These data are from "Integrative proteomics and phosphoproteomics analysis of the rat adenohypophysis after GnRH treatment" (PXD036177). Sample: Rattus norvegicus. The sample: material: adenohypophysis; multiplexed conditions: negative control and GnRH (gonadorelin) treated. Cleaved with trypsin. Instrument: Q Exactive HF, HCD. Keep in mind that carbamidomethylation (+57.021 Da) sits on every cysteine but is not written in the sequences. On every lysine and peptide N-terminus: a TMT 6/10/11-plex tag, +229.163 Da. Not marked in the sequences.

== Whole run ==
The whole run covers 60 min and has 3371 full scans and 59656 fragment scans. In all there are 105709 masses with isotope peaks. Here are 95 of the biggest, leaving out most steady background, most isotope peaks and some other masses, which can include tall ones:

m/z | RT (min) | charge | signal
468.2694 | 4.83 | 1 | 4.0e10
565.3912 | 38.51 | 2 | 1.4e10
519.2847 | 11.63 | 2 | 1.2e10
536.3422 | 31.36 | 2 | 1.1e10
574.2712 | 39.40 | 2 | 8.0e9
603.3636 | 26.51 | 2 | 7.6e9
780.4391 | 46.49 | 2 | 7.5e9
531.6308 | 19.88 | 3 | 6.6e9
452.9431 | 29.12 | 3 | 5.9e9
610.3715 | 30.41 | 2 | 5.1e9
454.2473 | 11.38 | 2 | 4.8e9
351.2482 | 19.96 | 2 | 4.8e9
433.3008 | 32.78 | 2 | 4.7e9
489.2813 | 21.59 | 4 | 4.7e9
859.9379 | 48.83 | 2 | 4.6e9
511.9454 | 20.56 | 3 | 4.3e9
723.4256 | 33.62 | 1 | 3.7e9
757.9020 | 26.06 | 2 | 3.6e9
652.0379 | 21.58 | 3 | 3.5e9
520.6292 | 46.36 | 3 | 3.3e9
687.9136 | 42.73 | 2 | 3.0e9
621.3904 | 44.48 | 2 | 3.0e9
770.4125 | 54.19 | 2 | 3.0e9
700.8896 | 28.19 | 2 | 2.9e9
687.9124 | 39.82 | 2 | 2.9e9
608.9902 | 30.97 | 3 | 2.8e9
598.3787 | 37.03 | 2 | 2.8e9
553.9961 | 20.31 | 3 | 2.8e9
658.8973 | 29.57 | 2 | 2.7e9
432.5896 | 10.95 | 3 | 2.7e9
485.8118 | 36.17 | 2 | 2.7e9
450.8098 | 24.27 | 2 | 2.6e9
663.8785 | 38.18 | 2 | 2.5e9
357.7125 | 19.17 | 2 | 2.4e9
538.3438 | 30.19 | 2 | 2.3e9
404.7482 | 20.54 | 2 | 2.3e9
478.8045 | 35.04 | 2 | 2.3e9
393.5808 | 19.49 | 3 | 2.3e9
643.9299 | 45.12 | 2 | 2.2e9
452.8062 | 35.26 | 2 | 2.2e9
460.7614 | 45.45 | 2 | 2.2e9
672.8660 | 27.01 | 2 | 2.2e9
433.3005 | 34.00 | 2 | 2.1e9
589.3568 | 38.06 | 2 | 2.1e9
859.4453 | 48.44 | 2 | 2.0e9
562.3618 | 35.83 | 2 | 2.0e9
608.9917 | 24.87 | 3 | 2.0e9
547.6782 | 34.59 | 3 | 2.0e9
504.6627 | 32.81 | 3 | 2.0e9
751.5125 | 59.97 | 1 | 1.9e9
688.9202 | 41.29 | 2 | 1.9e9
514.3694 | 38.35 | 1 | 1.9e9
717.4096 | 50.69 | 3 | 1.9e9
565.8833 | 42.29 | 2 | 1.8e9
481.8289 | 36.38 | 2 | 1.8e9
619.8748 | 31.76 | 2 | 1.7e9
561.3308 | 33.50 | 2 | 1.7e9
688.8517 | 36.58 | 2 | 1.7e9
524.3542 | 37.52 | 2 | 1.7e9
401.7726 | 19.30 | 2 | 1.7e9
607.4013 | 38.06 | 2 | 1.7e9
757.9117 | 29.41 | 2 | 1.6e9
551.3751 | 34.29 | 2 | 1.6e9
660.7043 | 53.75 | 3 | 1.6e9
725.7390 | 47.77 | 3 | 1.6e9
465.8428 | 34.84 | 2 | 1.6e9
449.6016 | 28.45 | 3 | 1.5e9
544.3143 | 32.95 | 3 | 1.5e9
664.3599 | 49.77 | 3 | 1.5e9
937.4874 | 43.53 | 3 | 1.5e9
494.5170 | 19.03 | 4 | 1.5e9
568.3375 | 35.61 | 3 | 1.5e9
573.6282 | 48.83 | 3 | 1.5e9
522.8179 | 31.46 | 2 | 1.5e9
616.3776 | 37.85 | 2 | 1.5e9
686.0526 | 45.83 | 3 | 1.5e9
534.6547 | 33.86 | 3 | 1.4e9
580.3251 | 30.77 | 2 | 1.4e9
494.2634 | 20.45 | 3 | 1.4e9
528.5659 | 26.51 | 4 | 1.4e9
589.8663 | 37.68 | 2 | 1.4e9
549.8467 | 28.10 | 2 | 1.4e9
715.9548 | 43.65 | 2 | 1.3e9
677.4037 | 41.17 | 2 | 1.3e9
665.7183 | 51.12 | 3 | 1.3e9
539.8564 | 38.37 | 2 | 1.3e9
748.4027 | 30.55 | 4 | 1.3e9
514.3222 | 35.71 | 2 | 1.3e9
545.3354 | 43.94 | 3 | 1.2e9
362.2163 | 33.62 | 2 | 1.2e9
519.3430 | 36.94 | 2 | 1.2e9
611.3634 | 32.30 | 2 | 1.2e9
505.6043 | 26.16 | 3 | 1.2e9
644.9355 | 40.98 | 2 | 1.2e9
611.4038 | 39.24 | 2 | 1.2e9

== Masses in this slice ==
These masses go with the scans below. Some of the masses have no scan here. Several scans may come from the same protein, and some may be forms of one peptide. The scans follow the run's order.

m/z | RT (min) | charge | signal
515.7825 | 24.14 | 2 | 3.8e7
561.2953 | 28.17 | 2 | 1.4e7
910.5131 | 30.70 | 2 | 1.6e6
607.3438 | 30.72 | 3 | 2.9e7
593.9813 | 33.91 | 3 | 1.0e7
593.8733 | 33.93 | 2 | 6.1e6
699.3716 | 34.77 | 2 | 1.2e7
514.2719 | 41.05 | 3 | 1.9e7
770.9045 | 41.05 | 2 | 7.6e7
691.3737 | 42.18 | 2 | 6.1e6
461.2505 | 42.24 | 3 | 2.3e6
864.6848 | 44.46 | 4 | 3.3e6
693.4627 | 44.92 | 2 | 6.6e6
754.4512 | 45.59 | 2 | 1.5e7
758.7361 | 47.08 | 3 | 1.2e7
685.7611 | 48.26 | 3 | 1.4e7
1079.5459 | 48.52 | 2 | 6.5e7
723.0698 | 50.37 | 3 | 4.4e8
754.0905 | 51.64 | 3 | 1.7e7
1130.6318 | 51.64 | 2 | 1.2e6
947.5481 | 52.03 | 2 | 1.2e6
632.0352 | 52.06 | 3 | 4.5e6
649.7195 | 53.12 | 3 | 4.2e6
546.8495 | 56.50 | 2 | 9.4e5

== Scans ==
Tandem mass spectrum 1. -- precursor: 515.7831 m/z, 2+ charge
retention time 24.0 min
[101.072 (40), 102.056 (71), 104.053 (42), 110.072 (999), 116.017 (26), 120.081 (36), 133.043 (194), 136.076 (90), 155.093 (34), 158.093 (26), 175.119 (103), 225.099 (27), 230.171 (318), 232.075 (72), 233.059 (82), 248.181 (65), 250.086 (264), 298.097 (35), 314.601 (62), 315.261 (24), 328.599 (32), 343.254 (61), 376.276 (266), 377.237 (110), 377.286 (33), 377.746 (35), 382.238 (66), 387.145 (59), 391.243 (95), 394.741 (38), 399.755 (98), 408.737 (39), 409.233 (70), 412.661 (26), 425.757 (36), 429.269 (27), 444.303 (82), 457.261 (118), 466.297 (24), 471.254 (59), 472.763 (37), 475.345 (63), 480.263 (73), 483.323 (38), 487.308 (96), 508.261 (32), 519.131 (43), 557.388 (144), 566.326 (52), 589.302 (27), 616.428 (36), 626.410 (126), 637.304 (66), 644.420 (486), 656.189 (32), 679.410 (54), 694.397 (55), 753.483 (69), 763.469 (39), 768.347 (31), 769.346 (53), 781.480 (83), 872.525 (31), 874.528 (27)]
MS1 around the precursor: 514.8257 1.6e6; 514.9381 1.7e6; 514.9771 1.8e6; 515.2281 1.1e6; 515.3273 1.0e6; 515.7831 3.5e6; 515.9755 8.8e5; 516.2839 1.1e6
Interpretation: LTLSHCA - 90%; alternatively LTISHCA - 5%
The I/L forms fit the peaks equally well.
From: ST8 alpha-N-acetyl-neuraminide alpha-2,8-sialyltransferase 3 (St8sia3, G3V8D0)
Fragment ions for the first candidate:
y2	250.09
y3	387.15
b1	343.25
b2	444.30
b3	557.39
b4	644.42
b5	781.48
b5(2+)	391.24
b6(2+)	471.25
y2-H2O	232.08
b4-H2O	626.41
b5-H2O	763.47
b5-H2O(2+)	382.24
a1	315.26
a4	616.43
a5	753.48
int SH	225.10
int HC	298.10
immonium H	110.07
immonium C(cam)	133.04
intact tag	230.17

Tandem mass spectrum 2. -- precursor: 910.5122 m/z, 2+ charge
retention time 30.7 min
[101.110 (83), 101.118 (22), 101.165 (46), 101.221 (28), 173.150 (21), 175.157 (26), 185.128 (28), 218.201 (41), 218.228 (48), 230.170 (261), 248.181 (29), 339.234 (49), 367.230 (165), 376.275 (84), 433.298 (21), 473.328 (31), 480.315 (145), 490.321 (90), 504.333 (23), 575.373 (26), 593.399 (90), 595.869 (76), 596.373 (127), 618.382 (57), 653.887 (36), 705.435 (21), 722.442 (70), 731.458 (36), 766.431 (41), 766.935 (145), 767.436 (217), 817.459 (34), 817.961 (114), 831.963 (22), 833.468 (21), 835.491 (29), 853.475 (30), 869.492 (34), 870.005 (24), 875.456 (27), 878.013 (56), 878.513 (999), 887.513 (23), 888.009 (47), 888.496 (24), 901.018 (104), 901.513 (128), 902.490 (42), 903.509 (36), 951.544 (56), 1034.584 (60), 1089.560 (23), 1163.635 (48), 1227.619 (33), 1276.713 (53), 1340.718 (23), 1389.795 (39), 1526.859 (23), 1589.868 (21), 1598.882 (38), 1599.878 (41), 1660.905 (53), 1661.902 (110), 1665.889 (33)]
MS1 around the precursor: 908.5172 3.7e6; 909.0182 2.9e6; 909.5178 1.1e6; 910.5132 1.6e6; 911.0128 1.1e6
Interpretation: HLIEM(ox)GYLQGGK - 99%
From: N-acylneuraminate cytidylyltransferase (Cmas, P69060)
Fragment ions:
y1	376.28
y2	433.30
y3	490.32
y4	618.38
y5	731.46
y7	951.54
y9	1227.62
y10	1340.72
b1	367.23
b2	480.32
b3	593.40
b4	722.44
b5	869.49
b7	1089.56
y8-CH4SO	1034.58
y9-CH4SO	1163.64
y10-CH4SO	1276.71
y11-CH4SO	1389.80
a1	339.23
prec-CH4SO(2+)	878.51
prec-H2O(2+)	901.51
intact tag	230.17

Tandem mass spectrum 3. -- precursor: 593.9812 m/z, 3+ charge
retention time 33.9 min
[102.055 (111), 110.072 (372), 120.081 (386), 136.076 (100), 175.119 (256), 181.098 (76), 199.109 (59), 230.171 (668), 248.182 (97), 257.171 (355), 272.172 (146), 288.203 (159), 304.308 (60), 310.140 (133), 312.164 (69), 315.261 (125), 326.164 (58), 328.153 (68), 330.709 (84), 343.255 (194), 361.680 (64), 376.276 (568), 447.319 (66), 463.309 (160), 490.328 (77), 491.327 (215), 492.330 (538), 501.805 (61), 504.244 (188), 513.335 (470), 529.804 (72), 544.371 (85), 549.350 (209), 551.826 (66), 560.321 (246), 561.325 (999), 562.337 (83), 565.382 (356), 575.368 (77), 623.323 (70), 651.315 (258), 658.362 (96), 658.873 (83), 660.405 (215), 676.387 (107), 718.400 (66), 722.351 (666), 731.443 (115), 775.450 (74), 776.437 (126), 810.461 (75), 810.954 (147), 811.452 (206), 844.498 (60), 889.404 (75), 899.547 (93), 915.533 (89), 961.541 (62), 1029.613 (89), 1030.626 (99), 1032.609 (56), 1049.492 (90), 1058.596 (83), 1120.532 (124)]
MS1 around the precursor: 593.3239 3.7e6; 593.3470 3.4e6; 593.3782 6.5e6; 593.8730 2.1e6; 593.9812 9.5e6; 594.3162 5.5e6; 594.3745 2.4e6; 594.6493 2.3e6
Interpretation: CNFAPTEAFHK - 99%
From: ST8 alpha-N-acetyl-neuraminide alpha-2,8-sialyltransferase 3 (St8sia3, G3V8D0)
Fragment ions:
y1	376.28
y2	513.34
y2(2+)	257.17
y3	660.41
y3(2+)	330.71
y4	731.44
y6	961.54
y7	1058.60
y7(2+)	529.80
b2	504.24
b3	651.32
b4	722.35
b7	1049.49
b8	1120.53
a3	623.32
int PTE-H2O	310.14
int PTE	328.15
immonium E	102.06
immonium H	110.07
immonium F	120.08
intact tag	230.17

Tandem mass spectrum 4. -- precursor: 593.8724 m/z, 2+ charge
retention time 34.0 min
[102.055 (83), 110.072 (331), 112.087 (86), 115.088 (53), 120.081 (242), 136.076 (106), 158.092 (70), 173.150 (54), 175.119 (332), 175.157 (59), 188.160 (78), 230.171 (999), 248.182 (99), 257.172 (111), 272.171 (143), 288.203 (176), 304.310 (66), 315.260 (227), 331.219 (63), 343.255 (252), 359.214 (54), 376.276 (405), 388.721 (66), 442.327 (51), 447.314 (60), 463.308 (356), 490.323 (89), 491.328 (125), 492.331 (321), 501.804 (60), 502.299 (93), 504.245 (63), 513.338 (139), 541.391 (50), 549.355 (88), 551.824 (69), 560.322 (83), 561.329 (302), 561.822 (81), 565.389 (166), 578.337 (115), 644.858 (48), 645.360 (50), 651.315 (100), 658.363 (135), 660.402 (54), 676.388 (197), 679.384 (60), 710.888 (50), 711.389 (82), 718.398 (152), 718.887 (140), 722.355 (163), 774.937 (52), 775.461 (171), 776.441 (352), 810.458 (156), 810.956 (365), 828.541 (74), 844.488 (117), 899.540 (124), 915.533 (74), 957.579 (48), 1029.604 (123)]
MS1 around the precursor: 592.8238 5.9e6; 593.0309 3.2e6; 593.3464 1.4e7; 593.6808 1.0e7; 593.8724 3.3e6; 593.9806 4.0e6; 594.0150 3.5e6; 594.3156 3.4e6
Interpretation: IVVQTELR - 90%
From: TRPM8 channel-associated factor 1 (Tcaf1, D3Z8A4)
Fragment ions:
y1	175.12
y2	288.20
y7	844.49
b1	343.26
b2	442.33
b3	541.39
b6	899.54
y1-NH3	158.09
a1	315.26
immonium E	102.06
immonium R-NH3	112.09
intact tag	230.17

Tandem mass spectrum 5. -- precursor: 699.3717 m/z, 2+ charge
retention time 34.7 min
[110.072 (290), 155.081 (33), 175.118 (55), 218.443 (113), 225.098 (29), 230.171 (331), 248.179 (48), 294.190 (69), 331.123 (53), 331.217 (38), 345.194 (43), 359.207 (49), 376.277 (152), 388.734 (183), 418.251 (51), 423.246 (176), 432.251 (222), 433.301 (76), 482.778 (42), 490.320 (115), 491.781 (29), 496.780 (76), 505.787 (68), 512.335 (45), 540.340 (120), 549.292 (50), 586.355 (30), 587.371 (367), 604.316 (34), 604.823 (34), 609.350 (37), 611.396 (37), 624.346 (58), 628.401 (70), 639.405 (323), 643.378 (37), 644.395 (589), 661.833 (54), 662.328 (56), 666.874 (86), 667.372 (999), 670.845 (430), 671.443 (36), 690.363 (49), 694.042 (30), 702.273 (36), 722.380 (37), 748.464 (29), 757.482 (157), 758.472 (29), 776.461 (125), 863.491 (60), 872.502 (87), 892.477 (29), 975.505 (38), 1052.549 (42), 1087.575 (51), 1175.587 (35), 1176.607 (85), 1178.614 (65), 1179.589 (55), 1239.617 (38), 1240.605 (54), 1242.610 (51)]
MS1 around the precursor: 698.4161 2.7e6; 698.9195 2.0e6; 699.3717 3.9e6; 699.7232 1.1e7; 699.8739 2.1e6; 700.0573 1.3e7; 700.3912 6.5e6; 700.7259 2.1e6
Interpretation: EM(ox)GLCWK - 90%
From: N-acylneuraminate cytidylyltransferase (Cmas, P69060)
Fragment ions:
y1	376.28
y3	722.38
y5	892.48
b1	359.21
a1	331.22
prec-CH4SO(2+)	667.37
prec-H2O(2+)	690.36
intact tag	230.17

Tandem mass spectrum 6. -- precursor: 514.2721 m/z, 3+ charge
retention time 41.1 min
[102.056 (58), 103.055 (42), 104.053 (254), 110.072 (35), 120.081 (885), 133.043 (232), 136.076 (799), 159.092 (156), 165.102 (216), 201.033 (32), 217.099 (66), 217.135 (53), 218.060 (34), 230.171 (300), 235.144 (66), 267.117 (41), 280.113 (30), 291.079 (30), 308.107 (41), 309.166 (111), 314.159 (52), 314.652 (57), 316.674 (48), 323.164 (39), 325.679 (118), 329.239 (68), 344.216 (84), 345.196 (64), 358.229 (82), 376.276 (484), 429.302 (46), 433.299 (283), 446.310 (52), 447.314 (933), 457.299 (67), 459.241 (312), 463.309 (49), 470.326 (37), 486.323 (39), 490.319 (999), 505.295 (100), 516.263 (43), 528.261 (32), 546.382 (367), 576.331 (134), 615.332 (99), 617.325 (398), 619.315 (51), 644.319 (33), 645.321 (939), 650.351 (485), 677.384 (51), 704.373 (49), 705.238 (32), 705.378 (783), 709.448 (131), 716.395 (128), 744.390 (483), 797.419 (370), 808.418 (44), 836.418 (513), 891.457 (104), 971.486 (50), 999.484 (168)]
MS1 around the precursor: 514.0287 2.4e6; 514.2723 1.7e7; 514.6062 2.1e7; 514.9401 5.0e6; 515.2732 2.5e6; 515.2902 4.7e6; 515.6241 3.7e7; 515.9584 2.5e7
Interpretation: DNWVFCGGK - 99%
From: Protein FAM3C (Fam3c, Q810F4)
Fragment ions:
y1	376.28
y2	433.30
y3	490.32
y4	650.35
y4(2+)	325.68
y5	797.42
b1	345.20
b2	459.24
b3	645.32
b4	744.39
b5	891.46
a3	617.33
a4	716.40
int CG	218.06
int FC-CO	280.11
int FC	308.11
immonium F	120.08
immonium C(cam)	133.04
immonium W	159.09
intact tag	230.17

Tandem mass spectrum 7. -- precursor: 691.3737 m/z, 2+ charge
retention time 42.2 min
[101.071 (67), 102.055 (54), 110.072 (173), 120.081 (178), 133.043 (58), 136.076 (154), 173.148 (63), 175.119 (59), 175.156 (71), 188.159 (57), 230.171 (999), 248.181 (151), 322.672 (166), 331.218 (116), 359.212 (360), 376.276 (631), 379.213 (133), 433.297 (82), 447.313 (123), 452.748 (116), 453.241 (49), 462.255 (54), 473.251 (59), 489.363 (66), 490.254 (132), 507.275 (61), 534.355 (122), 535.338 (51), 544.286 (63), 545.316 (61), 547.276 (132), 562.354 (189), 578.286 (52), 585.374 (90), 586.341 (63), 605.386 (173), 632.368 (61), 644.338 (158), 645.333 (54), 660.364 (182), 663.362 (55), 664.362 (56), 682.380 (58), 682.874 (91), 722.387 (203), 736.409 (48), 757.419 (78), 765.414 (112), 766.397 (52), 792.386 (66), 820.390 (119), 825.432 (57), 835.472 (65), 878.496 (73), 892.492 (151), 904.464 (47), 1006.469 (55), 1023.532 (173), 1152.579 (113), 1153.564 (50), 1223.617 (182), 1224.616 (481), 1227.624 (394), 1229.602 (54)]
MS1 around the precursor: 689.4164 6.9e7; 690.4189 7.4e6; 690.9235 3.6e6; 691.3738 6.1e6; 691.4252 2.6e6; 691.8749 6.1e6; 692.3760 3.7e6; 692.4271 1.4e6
Compared with scan 5, the neutral mass is about 16.00 Da lighter. Recurring here: that scan's b1, y1, y3 and y5.
Interpretation: EMGLCWK - 99%
From: N-acylneuraminate cytidylyltransferase (Cmas, P69060)
Fragment ions:
y1	376.28
y2	562.35
y3	722.39
y4	835.47
y5	892.49
y6	1023.53
b1	359.21
b2	490.25
b3	547.28
b4	660.36
b5	820.39
b6	1006.47
a1	331.22
a2	462.26
a4	632.37
immonium E	102.06
immonium C(cam)	133.04
intact tag	230.17

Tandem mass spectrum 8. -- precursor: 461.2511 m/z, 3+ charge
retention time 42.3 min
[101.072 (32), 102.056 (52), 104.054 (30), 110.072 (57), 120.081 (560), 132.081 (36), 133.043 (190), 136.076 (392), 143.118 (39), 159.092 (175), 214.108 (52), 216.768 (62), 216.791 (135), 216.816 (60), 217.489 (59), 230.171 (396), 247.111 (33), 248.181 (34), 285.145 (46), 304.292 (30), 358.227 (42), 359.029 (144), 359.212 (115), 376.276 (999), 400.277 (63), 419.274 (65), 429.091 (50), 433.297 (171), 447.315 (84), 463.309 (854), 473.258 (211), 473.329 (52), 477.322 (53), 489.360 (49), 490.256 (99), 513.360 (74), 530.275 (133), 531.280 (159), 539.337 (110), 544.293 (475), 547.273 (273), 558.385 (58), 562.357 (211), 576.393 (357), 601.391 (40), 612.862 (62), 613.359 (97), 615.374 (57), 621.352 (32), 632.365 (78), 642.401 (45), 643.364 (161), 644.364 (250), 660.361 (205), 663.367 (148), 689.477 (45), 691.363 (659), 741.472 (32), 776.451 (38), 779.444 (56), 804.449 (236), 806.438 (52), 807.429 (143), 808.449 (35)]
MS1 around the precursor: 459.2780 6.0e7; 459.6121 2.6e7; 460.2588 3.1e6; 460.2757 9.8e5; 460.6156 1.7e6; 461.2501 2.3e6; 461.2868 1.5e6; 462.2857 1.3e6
The same neutral mass as scan 7, in a different charge state and at about the same time. The peaks in common include that scan's b1, b2, b3, b4, y1 and y2.
Interpretation: EMGLCWK - 99%
From: N-acylneuraminate cytidylyltransferase (Cmas, P69060)
Fragment ions:
y1	376.28
y2	562.36
b1	359.21
b2	490.26
b3	547.27
b4	660.36
a4	632.37
immonium E	102.06
immonium M	104.05
immonium C(cam)	133.04
immonium W	159.09
intact tag	230.17

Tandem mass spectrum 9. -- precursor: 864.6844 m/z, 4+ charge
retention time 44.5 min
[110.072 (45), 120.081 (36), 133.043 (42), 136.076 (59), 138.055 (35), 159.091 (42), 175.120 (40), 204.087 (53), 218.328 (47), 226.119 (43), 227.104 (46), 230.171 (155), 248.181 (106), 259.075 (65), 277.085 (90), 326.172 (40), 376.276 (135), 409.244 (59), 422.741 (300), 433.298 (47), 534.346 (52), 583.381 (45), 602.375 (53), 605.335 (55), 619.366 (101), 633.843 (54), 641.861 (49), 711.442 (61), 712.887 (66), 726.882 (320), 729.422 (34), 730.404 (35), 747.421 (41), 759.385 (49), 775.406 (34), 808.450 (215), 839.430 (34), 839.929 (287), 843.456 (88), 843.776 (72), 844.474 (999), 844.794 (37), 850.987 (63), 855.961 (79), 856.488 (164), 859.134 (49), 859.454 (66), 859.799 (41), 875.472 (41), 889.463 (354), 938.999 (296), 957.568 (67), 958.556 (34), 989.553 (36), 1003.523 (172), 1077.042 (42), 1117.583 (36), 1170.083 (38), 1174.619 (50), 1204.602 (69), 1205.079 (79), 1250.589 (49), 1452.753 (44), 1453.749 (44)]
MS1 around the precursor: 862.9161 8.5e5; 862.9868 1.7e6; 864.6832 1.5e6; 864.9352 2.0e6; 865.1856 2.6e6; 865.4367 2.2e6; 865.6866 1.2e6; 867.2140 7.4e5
Interpretation: DTNKYEGWPEVVEM(ox)EGCIPQKQD - 99%
From: Protein FAM3C (Fam3c, Q810F4)
Fragment ions:
y3	619.37
y4	747.42
y5	844.47
y5(2+)	422.74
y6	957.57
y7	1117.58
y8	1174.62
b6(2+)	605.34
b7(2+)	633.84
b8	1452.75
b8(2+)	726.88
b9(2+)	775.41
b10(2+)	839.93
b11(2+)	889.46
b12(2+)	939.00
b13(2+)	1003.52
b14(2+)	1077.04
b16(2+)	1170.08
y4-H2O	729.42
y4-NH3	730.40
int PQ	226.12
int PE	227.10
int EM(ox)-H2O	259.08
int EM(ox)	277.09
int PEV	326.17
int PQK	583.38
int PQKQ	711.44
immonium C(cam)	133.04
immonium Y	136.08
immonium W	159.09
intact tag	230.17
b8+i	1453.75

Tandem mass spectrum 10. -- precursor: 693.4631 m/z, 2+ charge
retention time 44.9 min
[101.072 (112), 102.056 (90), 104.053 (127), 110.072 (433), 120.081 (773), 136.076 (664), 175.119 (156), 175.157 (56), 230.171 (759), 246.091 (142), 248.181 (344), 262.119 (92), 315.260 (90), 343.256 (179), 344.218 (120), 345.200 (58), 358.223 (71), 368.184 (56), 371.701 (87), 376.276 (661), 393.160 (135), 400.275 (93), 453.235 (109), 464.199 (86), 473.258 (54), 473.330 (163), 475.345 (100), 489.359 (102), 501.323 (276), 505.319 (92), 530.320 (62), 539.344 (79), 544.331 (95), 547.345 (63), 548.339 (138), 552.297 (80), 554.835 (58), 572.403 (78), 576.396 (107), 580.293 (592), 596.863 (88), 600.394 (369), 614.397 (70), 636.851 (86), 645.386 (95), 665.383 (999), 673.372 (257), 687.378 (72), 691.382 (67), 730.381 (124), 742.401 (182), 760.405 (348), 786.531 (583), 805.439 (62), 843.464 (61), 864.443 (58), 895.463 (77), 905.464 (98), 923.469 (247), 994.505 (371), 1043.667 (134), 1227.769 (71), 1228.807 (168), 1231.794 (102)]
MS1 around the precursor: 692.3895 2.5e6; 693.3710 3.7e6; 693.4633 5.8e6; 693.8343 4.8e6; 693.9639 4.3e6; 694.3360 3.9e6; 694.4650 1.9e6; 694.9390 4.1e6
Interpretation: LGTVPLTVK - 99%
From: TRPM8 channel-associated factor 1 (Tcaf1, D3Z8A4)
Fragment ions:
y1	376.28
y2	475.35
y3	576.40
y5	786.53
y8	1043.67
b1	343.26
b2	400.28
b3	501.32
b4	600.39
a1	315.26
a3	473.33
intact tag	230.17

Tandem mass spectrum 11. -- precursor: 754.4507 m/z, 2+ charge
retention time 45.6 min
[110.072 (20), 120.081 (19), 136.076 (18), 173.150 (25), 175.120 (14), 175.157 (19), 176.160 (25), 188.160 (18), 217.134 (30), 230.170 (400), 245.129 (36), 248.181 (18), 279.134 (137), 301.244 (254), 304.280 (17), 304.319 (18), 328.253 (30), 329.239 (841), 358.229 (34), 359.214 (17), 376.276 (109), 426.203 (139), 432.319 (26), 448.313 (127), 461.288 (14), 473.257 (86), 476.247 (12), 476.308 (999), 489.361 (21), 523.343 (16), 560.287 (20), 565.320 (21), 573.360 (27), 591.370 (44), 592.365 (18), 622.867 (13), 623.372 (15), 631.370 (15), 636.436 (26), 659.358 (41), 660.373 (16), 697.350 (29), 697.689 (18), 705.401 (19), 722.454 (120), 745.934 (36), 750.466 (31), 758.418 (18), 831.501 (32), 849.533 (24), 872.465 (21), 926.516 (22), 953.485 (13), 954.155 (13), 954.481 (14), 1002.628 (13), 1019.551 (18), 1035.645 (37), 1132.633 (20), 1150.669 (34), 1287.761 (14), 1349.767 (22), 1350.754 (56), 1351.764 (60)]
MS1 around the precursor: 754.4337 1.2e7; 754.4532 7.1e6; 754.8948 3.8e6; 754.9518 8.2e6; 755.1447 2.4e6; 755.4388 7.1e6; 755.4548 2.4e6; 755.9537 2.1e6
Interpretation: QDSVVNFLK - 90%
From: Carnitine O-acetyltransferase (Crat, Q704S8)
Fragment ions:
y1	376.28
y2	489.36
y3	636.44
y4	750.47
y5	849.53
y7	1035.65
y8	1150.67
b1	358.23
b2	473.26
b3	560.29
b4	659.36
b5	758.42
b6	872.47
b7	1019.55
b8	1132.63
prec-NH3(2+)	745.93
immonium F	120.08
intact tag	230.17

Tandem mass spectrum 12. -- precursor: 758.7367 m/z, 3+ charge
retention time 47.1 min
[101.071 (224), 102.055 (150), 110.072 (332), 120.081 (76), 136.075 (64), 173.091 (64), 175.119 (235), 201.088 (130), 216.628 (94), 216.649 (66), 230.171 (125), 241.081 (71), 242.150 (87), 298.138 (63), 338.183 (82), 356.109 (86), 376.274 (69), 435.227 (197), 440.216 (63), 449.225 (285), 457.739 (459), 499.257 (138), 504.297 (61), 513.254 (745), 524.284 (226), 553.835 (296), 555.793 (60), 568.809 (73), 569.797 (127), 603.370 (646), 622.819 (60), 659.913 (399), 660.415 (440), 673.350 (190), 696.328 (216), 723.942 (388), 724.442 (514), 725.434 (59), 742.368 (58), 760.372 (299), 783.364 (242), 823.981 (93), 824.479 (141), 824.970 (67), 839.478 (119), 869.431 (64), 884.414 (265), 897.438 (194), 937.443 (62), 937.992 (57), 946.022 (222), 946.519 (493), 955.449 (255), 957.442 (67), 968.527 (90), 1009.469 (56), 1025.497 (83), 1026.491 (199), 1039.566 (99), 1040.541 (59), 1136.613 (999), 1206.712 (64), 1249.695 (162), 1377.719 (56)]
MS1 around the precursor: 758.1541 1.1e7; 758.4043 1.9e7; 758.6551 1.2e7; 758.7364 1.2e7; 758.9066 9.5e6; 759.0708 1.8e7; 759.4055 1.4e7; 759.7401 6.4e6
Interpretation: WQESHQLPAEFQLLYR - 99%
From: ST8 alpha-N-acetyl-neuraminide alpha-2,8-sialyltransferase 3 (St8sia3, G3V8D0)
Fragment ions:
y1	175.12
y2	338.18
y6	839.48
y7	968.53
y8	1039.57
y9	1136.61
y9(2+)	568.81
y10	1249.70
b3	673.35
b5	897.44
b5(2+)	449.23
b6	1025.50
b6(2+)	513.25
b7(2+)	569.80
b4-H2O	742.37
b5-H2O(2+)	440.22
int PAE	298.14
immonium Q	101.07
immonium E	102.06
immonium H	110.07
immonium F	120.08
immonium Y	136.08
intact tag	230.17

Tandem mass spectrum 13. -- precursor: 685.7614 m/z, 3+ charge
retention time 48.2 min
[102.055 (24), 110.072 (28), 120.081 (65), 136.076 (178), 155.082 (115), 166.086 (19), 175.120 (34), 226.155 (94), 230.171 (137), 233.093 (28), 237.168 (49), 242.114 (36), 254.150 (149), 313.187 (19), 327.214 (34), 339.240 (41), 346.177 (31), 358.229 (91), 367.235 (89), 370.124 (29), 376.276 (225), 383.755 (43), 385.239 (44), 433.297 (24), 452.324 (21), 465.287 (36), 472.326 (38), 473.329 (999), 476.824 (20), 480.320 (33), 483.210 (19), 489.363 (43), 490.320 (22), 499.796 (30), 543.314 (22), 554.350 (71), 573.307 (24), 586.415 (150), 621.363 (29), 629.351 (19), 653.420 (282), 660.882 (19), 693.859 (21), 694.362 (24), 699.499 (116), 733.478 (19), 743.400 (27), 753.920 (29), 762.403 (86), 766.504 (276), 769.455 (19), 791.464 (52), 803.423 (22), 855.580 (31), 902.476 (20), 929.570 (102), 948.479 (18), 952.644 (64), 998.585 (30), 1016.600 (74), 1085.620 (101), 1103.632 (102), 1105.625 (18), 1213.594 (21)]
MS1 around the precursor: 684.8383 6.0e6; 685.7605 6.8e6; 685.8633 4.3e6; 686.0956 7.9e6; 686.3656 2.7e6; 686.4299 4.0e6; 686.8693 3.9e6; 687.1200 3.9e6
Interpretation: QPVVIYSSPGVLLPK - 99%
From: Carnitine O-acetyltransferase (Crat, Q704S8)
Fragment ions:
y1	376.28
y2	473.33
y2(2+)	237.17
y3	586.42
y4	699.50
y6	855.58
y7	952.64
y7(2+)	476.82
b1	358.23
b3	554.35
b4	653.42
b5	766.50
b6	929.57
b7	1016.60
b8	1103.63
b7-H2O	998.59
b8-H2O	1085.62
int PG	155.08
int SPG	242.11
int PGV	254.15
int PGVL	367.24
int PGVLL	480.32
immonium Y	136.08
intact tag	230.17

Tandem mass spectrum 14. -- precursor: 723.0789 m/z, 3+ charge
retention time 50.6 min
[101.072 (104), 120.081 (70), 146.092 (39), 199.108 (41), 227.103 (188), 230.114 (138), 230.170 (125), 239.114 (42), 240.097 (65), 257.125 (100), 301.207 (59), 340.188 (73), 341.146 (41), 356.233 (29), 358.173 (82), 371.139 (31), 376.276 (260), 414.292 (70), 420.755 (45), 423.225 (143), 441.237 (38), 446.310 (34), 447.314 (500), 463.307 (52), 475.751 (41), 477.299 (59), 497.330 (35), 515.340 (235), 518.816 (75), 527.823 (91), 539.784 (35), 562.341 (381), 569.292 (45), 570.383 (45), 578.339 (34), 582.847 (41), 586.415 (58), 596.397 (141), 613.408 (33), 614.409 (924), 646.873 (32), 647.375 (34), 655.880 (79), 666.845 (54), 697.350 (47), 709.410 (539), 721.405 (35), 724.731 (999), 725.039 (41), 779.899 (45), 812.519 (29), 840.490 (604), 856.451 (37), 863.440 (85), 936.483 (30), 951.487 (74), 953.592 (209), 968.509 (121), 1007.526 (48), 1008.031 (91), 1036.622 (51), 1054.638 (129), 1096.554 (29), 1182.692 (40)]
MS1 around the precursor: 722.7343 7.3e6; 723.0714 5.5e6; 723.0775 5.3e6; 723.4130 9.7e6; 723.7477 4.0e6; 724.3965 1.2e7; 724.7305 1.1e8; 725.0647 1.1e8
Interpretation: unknown

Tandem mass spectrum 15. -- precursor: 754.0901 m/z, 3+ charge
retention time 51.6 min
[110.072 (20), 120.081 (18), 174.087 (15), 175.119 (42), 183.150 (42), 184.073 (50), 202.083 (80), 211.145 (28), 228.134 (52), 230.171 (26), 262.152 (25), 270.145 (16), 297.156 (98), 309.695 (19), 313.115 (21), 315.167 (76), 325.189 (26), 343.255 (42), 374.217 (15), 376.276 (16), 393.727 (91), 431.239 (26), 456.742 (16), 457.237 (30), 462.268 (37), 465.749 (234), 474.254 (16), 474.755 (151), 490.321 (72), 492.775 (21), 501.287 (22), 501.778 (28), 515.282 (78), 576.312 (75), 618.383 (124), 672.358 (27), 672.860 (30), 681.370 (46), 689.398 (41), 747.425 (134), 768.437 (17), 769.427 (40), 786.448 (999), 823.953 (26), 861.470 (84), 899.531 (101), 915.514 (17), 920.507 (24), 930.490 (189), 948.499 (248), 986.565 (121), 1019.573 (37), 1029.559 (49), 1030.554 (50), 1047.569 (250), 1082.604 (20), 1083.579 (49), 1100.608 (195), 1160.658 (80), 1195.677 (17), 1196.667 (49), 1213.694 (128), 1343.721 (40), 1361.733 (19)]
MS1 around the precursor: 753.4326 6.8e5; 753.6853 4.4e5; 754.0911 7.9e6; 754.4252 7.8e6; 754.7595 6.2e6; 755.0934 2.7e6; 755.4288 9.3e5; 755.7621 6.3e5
Interpretation: LFQENSVLNSLPLNSLSR - 99%
From: Renin receptor (Atp6ap2, Q6AXS4)
Fragment ions:
y1	175.12
y2	262.15
y4	462.27
y5	576.31
y6	689.40
y7	786.45
y7(2+)	393.73
y8	899.53
y9	986.57
y10	1100.61
y11	1213.69
b1	343.26
b2	490.32
b3	618.38
b4	747.43
b5	861.47
b6	948.50
b7	1047.57
b8	1160.66
b10	1361.73
y7-H2O	768.44
y7-NH3	769.43
y10-H2O	1082.60
y10-NH3	1083.58
y11-H2O	1195.68
y11-NH3	1196.67
b6-H2O	930.49
b7-H2O	1029.56
b10-H2O	1343.72
a6	920.51
a7	1019.57
int NS-CO	174.09
int LP-CO	183.15
int NS-H2O	184.07
int NS	202.08
int LP	211.15
int LN	228.13
int LNS-H2O	297.16
int LNS	315.17
int PLN	325.19
immonium F	120.08
intact tag	230.17
b7-H2O+i	1030.55

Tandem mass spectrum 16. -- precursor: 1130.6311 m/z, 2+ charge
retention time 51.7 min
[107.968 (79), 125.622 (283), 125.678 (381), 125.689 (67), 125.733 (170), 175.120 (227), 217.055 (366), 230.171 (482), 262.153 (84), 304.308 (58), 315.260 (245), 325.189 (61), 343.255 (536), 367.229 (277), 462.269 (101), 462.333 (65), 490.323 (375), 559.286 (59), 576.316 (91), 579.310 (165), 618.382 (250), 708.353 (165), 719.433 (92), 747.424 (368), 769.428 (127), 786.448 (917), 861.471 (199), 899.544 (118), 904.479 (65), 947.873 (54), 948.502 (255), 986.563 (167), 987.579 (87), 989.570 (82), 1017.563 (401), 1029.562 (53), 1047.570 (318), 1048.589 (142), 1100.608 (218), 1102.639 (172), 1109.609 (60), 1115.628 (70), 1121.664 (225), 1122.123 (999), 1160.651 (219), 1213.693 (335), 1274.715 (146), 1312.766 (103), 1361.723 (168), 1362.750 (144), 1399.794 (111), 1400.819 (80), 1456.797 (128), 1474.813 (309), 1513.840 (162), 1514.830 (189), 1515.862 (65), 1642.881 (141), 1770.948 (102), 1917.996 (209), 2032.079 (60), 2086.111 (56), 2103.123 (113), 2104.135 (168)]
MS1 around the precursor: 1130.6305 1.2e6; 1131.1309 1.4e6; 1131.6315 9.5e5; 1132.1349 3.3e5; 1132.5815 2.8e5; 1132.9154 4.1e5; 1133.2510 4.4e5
The same neutral mass as scan 15, in a different charge state and at about the same time. Shared peaks include that scan's y2, y4, y5, y7, y8, y9, y10 and y11.
Interpretation: LFQENSVLNSLPLNSLSR - 99%
From: Renin receptor (Atp6ap2, Q6AXS4)
Fragment ions:
y1	175.12
y2	262.15
y4	462.27
y5	576.32
y7	786.45
y8	899.54
y9	986.56
y10	1100.61
y11	1213.69
y12	1312.77
y13	1399.79
y14	1513.84
y15	1642.88
y16	1770.95
y17	1918.00
b1	343.26
b2	490.32
b3	618.38
b4	747.42
b5	861.47
b6	948.50
b7	1047.57
b8	1160.65
b10	1361.72
b11	1474.81
y5-NH3	559.29
y7-NH3	769.43
b7-H2O	1029.56
b11-H2O	1456.80
a1	315.26
a2	462.33
a4	719.43
prec-NH3(2+)	1122.12
int PLN	325.19
intact tag	230.17
y14+i	1514.83

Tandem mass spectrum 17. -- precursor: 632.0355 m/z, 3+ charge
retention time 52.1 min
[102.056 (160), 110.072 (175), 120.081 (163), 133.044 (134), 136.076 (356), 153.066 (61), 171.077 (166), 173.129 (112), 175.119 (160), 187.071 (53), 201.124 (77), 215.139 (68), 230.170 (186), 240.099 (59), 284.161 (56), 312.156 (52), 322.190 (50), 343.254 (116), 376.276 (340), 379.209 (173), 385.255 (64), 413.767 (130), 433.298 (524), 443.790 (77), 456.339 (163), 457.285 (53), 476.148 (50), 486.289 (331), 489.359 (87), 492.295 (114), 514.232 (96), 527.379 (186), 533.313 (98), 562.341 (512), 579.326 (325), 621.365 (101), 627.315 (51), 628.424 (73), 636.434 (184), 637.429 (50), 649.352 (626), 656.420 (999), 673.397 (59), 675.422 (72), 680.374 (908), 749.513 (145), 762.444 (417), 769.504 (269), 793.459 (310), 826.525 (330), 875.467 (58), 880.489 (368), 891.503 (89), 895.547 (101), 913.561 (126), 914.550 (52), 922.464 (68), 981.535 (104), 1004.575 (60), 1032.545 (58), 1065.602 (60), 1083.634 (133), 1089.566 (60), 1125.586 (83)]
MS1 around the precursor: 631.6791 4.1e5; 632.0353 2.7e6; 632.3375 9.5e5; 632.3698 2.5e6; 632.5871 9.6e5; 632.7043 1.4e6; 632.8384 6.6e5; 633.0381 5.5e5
Interpretation: LIAELGSTSITSLGFR - 99%
From: Protein FAM3C (Fam3c, Q810F4)
Fragment ions:
y1	175.12
y2	322.19
y3	379.21
y4	492.30
y5	579.33
y6	680.37
y7	793.46
y8	880.49
y9	981.54
y11	1125.59
b1	343.25
b2	456.34
b3	527.38
b4	656.42
b5	769.50
b6	826.53
b7	913.56
b7-H2O	895.55
b9-H2O	1083.63
a4	628.42
int SI-CO	173.13
int SI	201.12
int IT	215.14
immonium E	102.06
immonium F	120.08
intact tag	230.17

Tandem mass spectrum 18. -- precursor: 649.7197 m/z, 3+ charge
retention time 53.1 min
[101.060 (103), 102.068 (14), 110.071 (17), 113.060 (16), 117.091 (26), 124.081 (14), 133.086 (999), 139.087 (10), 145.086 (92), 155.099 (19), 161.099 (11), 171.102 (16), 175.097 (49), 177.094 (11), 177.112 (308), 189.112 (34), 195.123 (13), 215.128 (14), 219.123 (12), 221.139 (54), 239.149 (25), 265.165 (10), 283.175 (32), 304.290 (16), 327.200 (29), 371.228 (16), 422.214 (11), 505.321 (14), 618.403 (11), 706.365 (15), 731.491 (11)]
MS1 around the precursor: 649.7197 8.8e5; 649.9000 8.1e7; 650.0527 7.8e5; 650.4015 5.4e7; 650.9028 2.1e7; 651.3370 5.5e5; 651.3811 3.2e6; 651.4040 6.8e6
Interpretation: EFAEHIFLLLEK - 90%
From: N-acylneuraminate cytidylyltransferase (Cmas, P69060)
Fragment ions:
y2	505.32
y3	618.40
y4	731.49
b4	706.37
b5(2+)	422.21
immonium H	110.07

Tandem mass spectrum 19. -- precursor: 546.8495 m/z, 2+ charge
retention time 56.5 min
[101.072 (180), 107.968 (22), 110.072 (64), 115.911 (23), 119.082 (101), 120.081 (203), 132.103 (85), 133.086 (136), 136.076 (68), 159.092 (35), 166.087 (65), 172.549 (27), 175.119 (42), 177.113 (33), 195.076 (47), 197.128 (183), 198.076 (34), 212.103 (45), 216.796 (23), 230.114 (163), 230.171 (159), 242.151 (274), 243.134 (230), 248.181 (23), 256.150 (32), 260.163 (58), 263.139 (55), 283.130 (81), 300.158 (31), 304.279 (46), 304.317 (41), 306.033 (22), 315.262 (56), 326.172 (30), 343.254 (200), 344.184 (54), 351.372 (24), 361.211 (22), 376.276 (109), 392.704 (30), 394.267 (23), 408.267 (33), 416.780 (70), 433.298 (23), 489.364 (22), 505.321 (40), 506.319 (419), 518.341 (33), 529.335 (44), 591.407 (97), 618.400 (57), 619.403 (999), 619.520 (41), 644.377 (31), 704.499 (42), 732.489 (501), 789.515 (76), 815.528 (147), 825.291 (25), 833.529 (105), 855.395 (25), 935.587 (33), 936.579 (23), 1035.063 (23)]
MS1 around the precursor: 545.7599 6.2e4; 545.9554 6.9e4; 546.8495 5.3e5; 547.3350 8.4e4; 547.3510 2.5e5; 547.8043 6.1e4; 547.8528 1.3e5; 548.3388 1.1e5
Interpretation: LYLLTQL - 90%; alternatively IYILTQL - 10%
The I/L forms fit the peaks equally well.
From: TRPM8 channel-associated factor 1 (Tcaf1, D3Z8A4)
Fragment ions for the first candidate:
y1	132.10
y2	260.16
y3	361.21
b1	343.25
b2	506.32
b3	619.40
b4	732.49
b5	833.53
y2-H2O	242.15
y2-NH3	243.13
y3-NH3	344.18
b5-H2O	815.53
a1	315.26
a3	591.41
int TQ-H2O	212.10
int TQ	230.11
immonium Q	101.07
immonium Y	136.08
intact tag	230.17

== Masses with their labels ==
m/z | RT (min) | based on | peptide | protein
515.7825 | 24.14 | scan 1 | LTLSHCA | St8sia3
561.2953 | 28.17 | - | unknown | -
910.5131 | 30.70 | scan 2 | HLIEM(ox)GYLQGGK | Cmas
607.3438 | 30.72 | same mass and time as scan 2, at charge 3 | HLIEM(ox)GYLQGGK | Cmas
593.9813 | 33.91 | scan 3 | CNFAPTEAFHK | St8sia3
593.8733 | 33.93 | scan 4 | IVVQTELR | Tcaf1
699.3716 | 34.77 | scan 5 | EM(ox)GLCWK | Cmas
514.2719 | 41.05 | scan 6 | DNWVFCGGK | Fam3c
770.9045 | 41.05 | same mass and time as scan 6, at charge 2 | DNWVFCGGK | Fam3c
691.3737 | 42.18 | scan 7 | EMGLCWK | Cmas
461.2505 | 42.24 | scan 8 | EMGLCWK | Cmas
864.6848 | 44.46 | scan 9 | DTNKYEGWPEVVEM(ox)EGCIPQKQD | Fam3c
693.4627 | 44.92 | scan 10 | LGTVPLTVK | Tcaf1
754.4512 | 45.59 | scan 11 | QDSVVNFLK | Crat
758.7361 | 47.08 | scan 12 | WQESHQLPAEFQLLYR | St8sia3
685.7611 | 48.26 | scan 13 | QPVVIYSSPGVLLPK | Crat
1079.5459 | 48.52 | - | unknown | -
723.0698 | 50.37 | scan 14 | unknown | -
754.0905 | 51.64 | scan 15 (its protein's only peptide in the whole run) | LFQENSVLNSLPLNSLSR | Atp6ap2 (rests on one peptide)
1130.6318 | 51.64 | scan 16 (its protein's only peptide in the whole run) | LFQENSVLNSLPLNSLSR | Atp6ap2 (rests on one peptide)
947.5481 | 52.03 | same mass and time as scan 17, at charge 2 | LIAELGSTSITSLGFR | Fam3c
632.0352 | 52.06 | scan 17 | LIAELGSTSITSLGFR | Fam3c
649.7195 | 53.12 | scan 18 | EFAEHIFLLLEK | Cmas
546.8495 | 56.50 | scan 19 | LYLLTQL | Tcaf1

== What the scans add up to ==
- Scans 1, 3 and 12: 3 peptides of ST8 alpha-N-acetyl-neuraminide alpha-2,8-sialyltransferase 3 (St8sia3, G3V8D0). These scans cover residues 189-199, 350-365 and 374-380 of its 380 residues.
- Scans 2, 5, 7, 8 and 18: 3 peptides of N-acylneuraminate cytidylyltransferase (Cmas, P69060). These scans cover residues 221-232, 358-364 and 414-425 of its 432 residues.
- Scans 4, 10 and 19: 3 peptides of TRPM8 channel-associated factor 1 (Tcaf1, D3Z8A4). These scans cover residues 392-399, 715-723 and 1005-1011 of its 1011 residues.
- Scans 6, 9 and 17: 3 peptides of Protein FAM3C (Fam3c, Q810F4). These scans cover residues 164-188 and 205-227 of its 227 residues.
- Scans 11 and 13: 2 peptides of Carnitine O-acetyltransferase (Crat, Q704S8). These scans cover residues 112-126 and 187-195 of its 626 residues.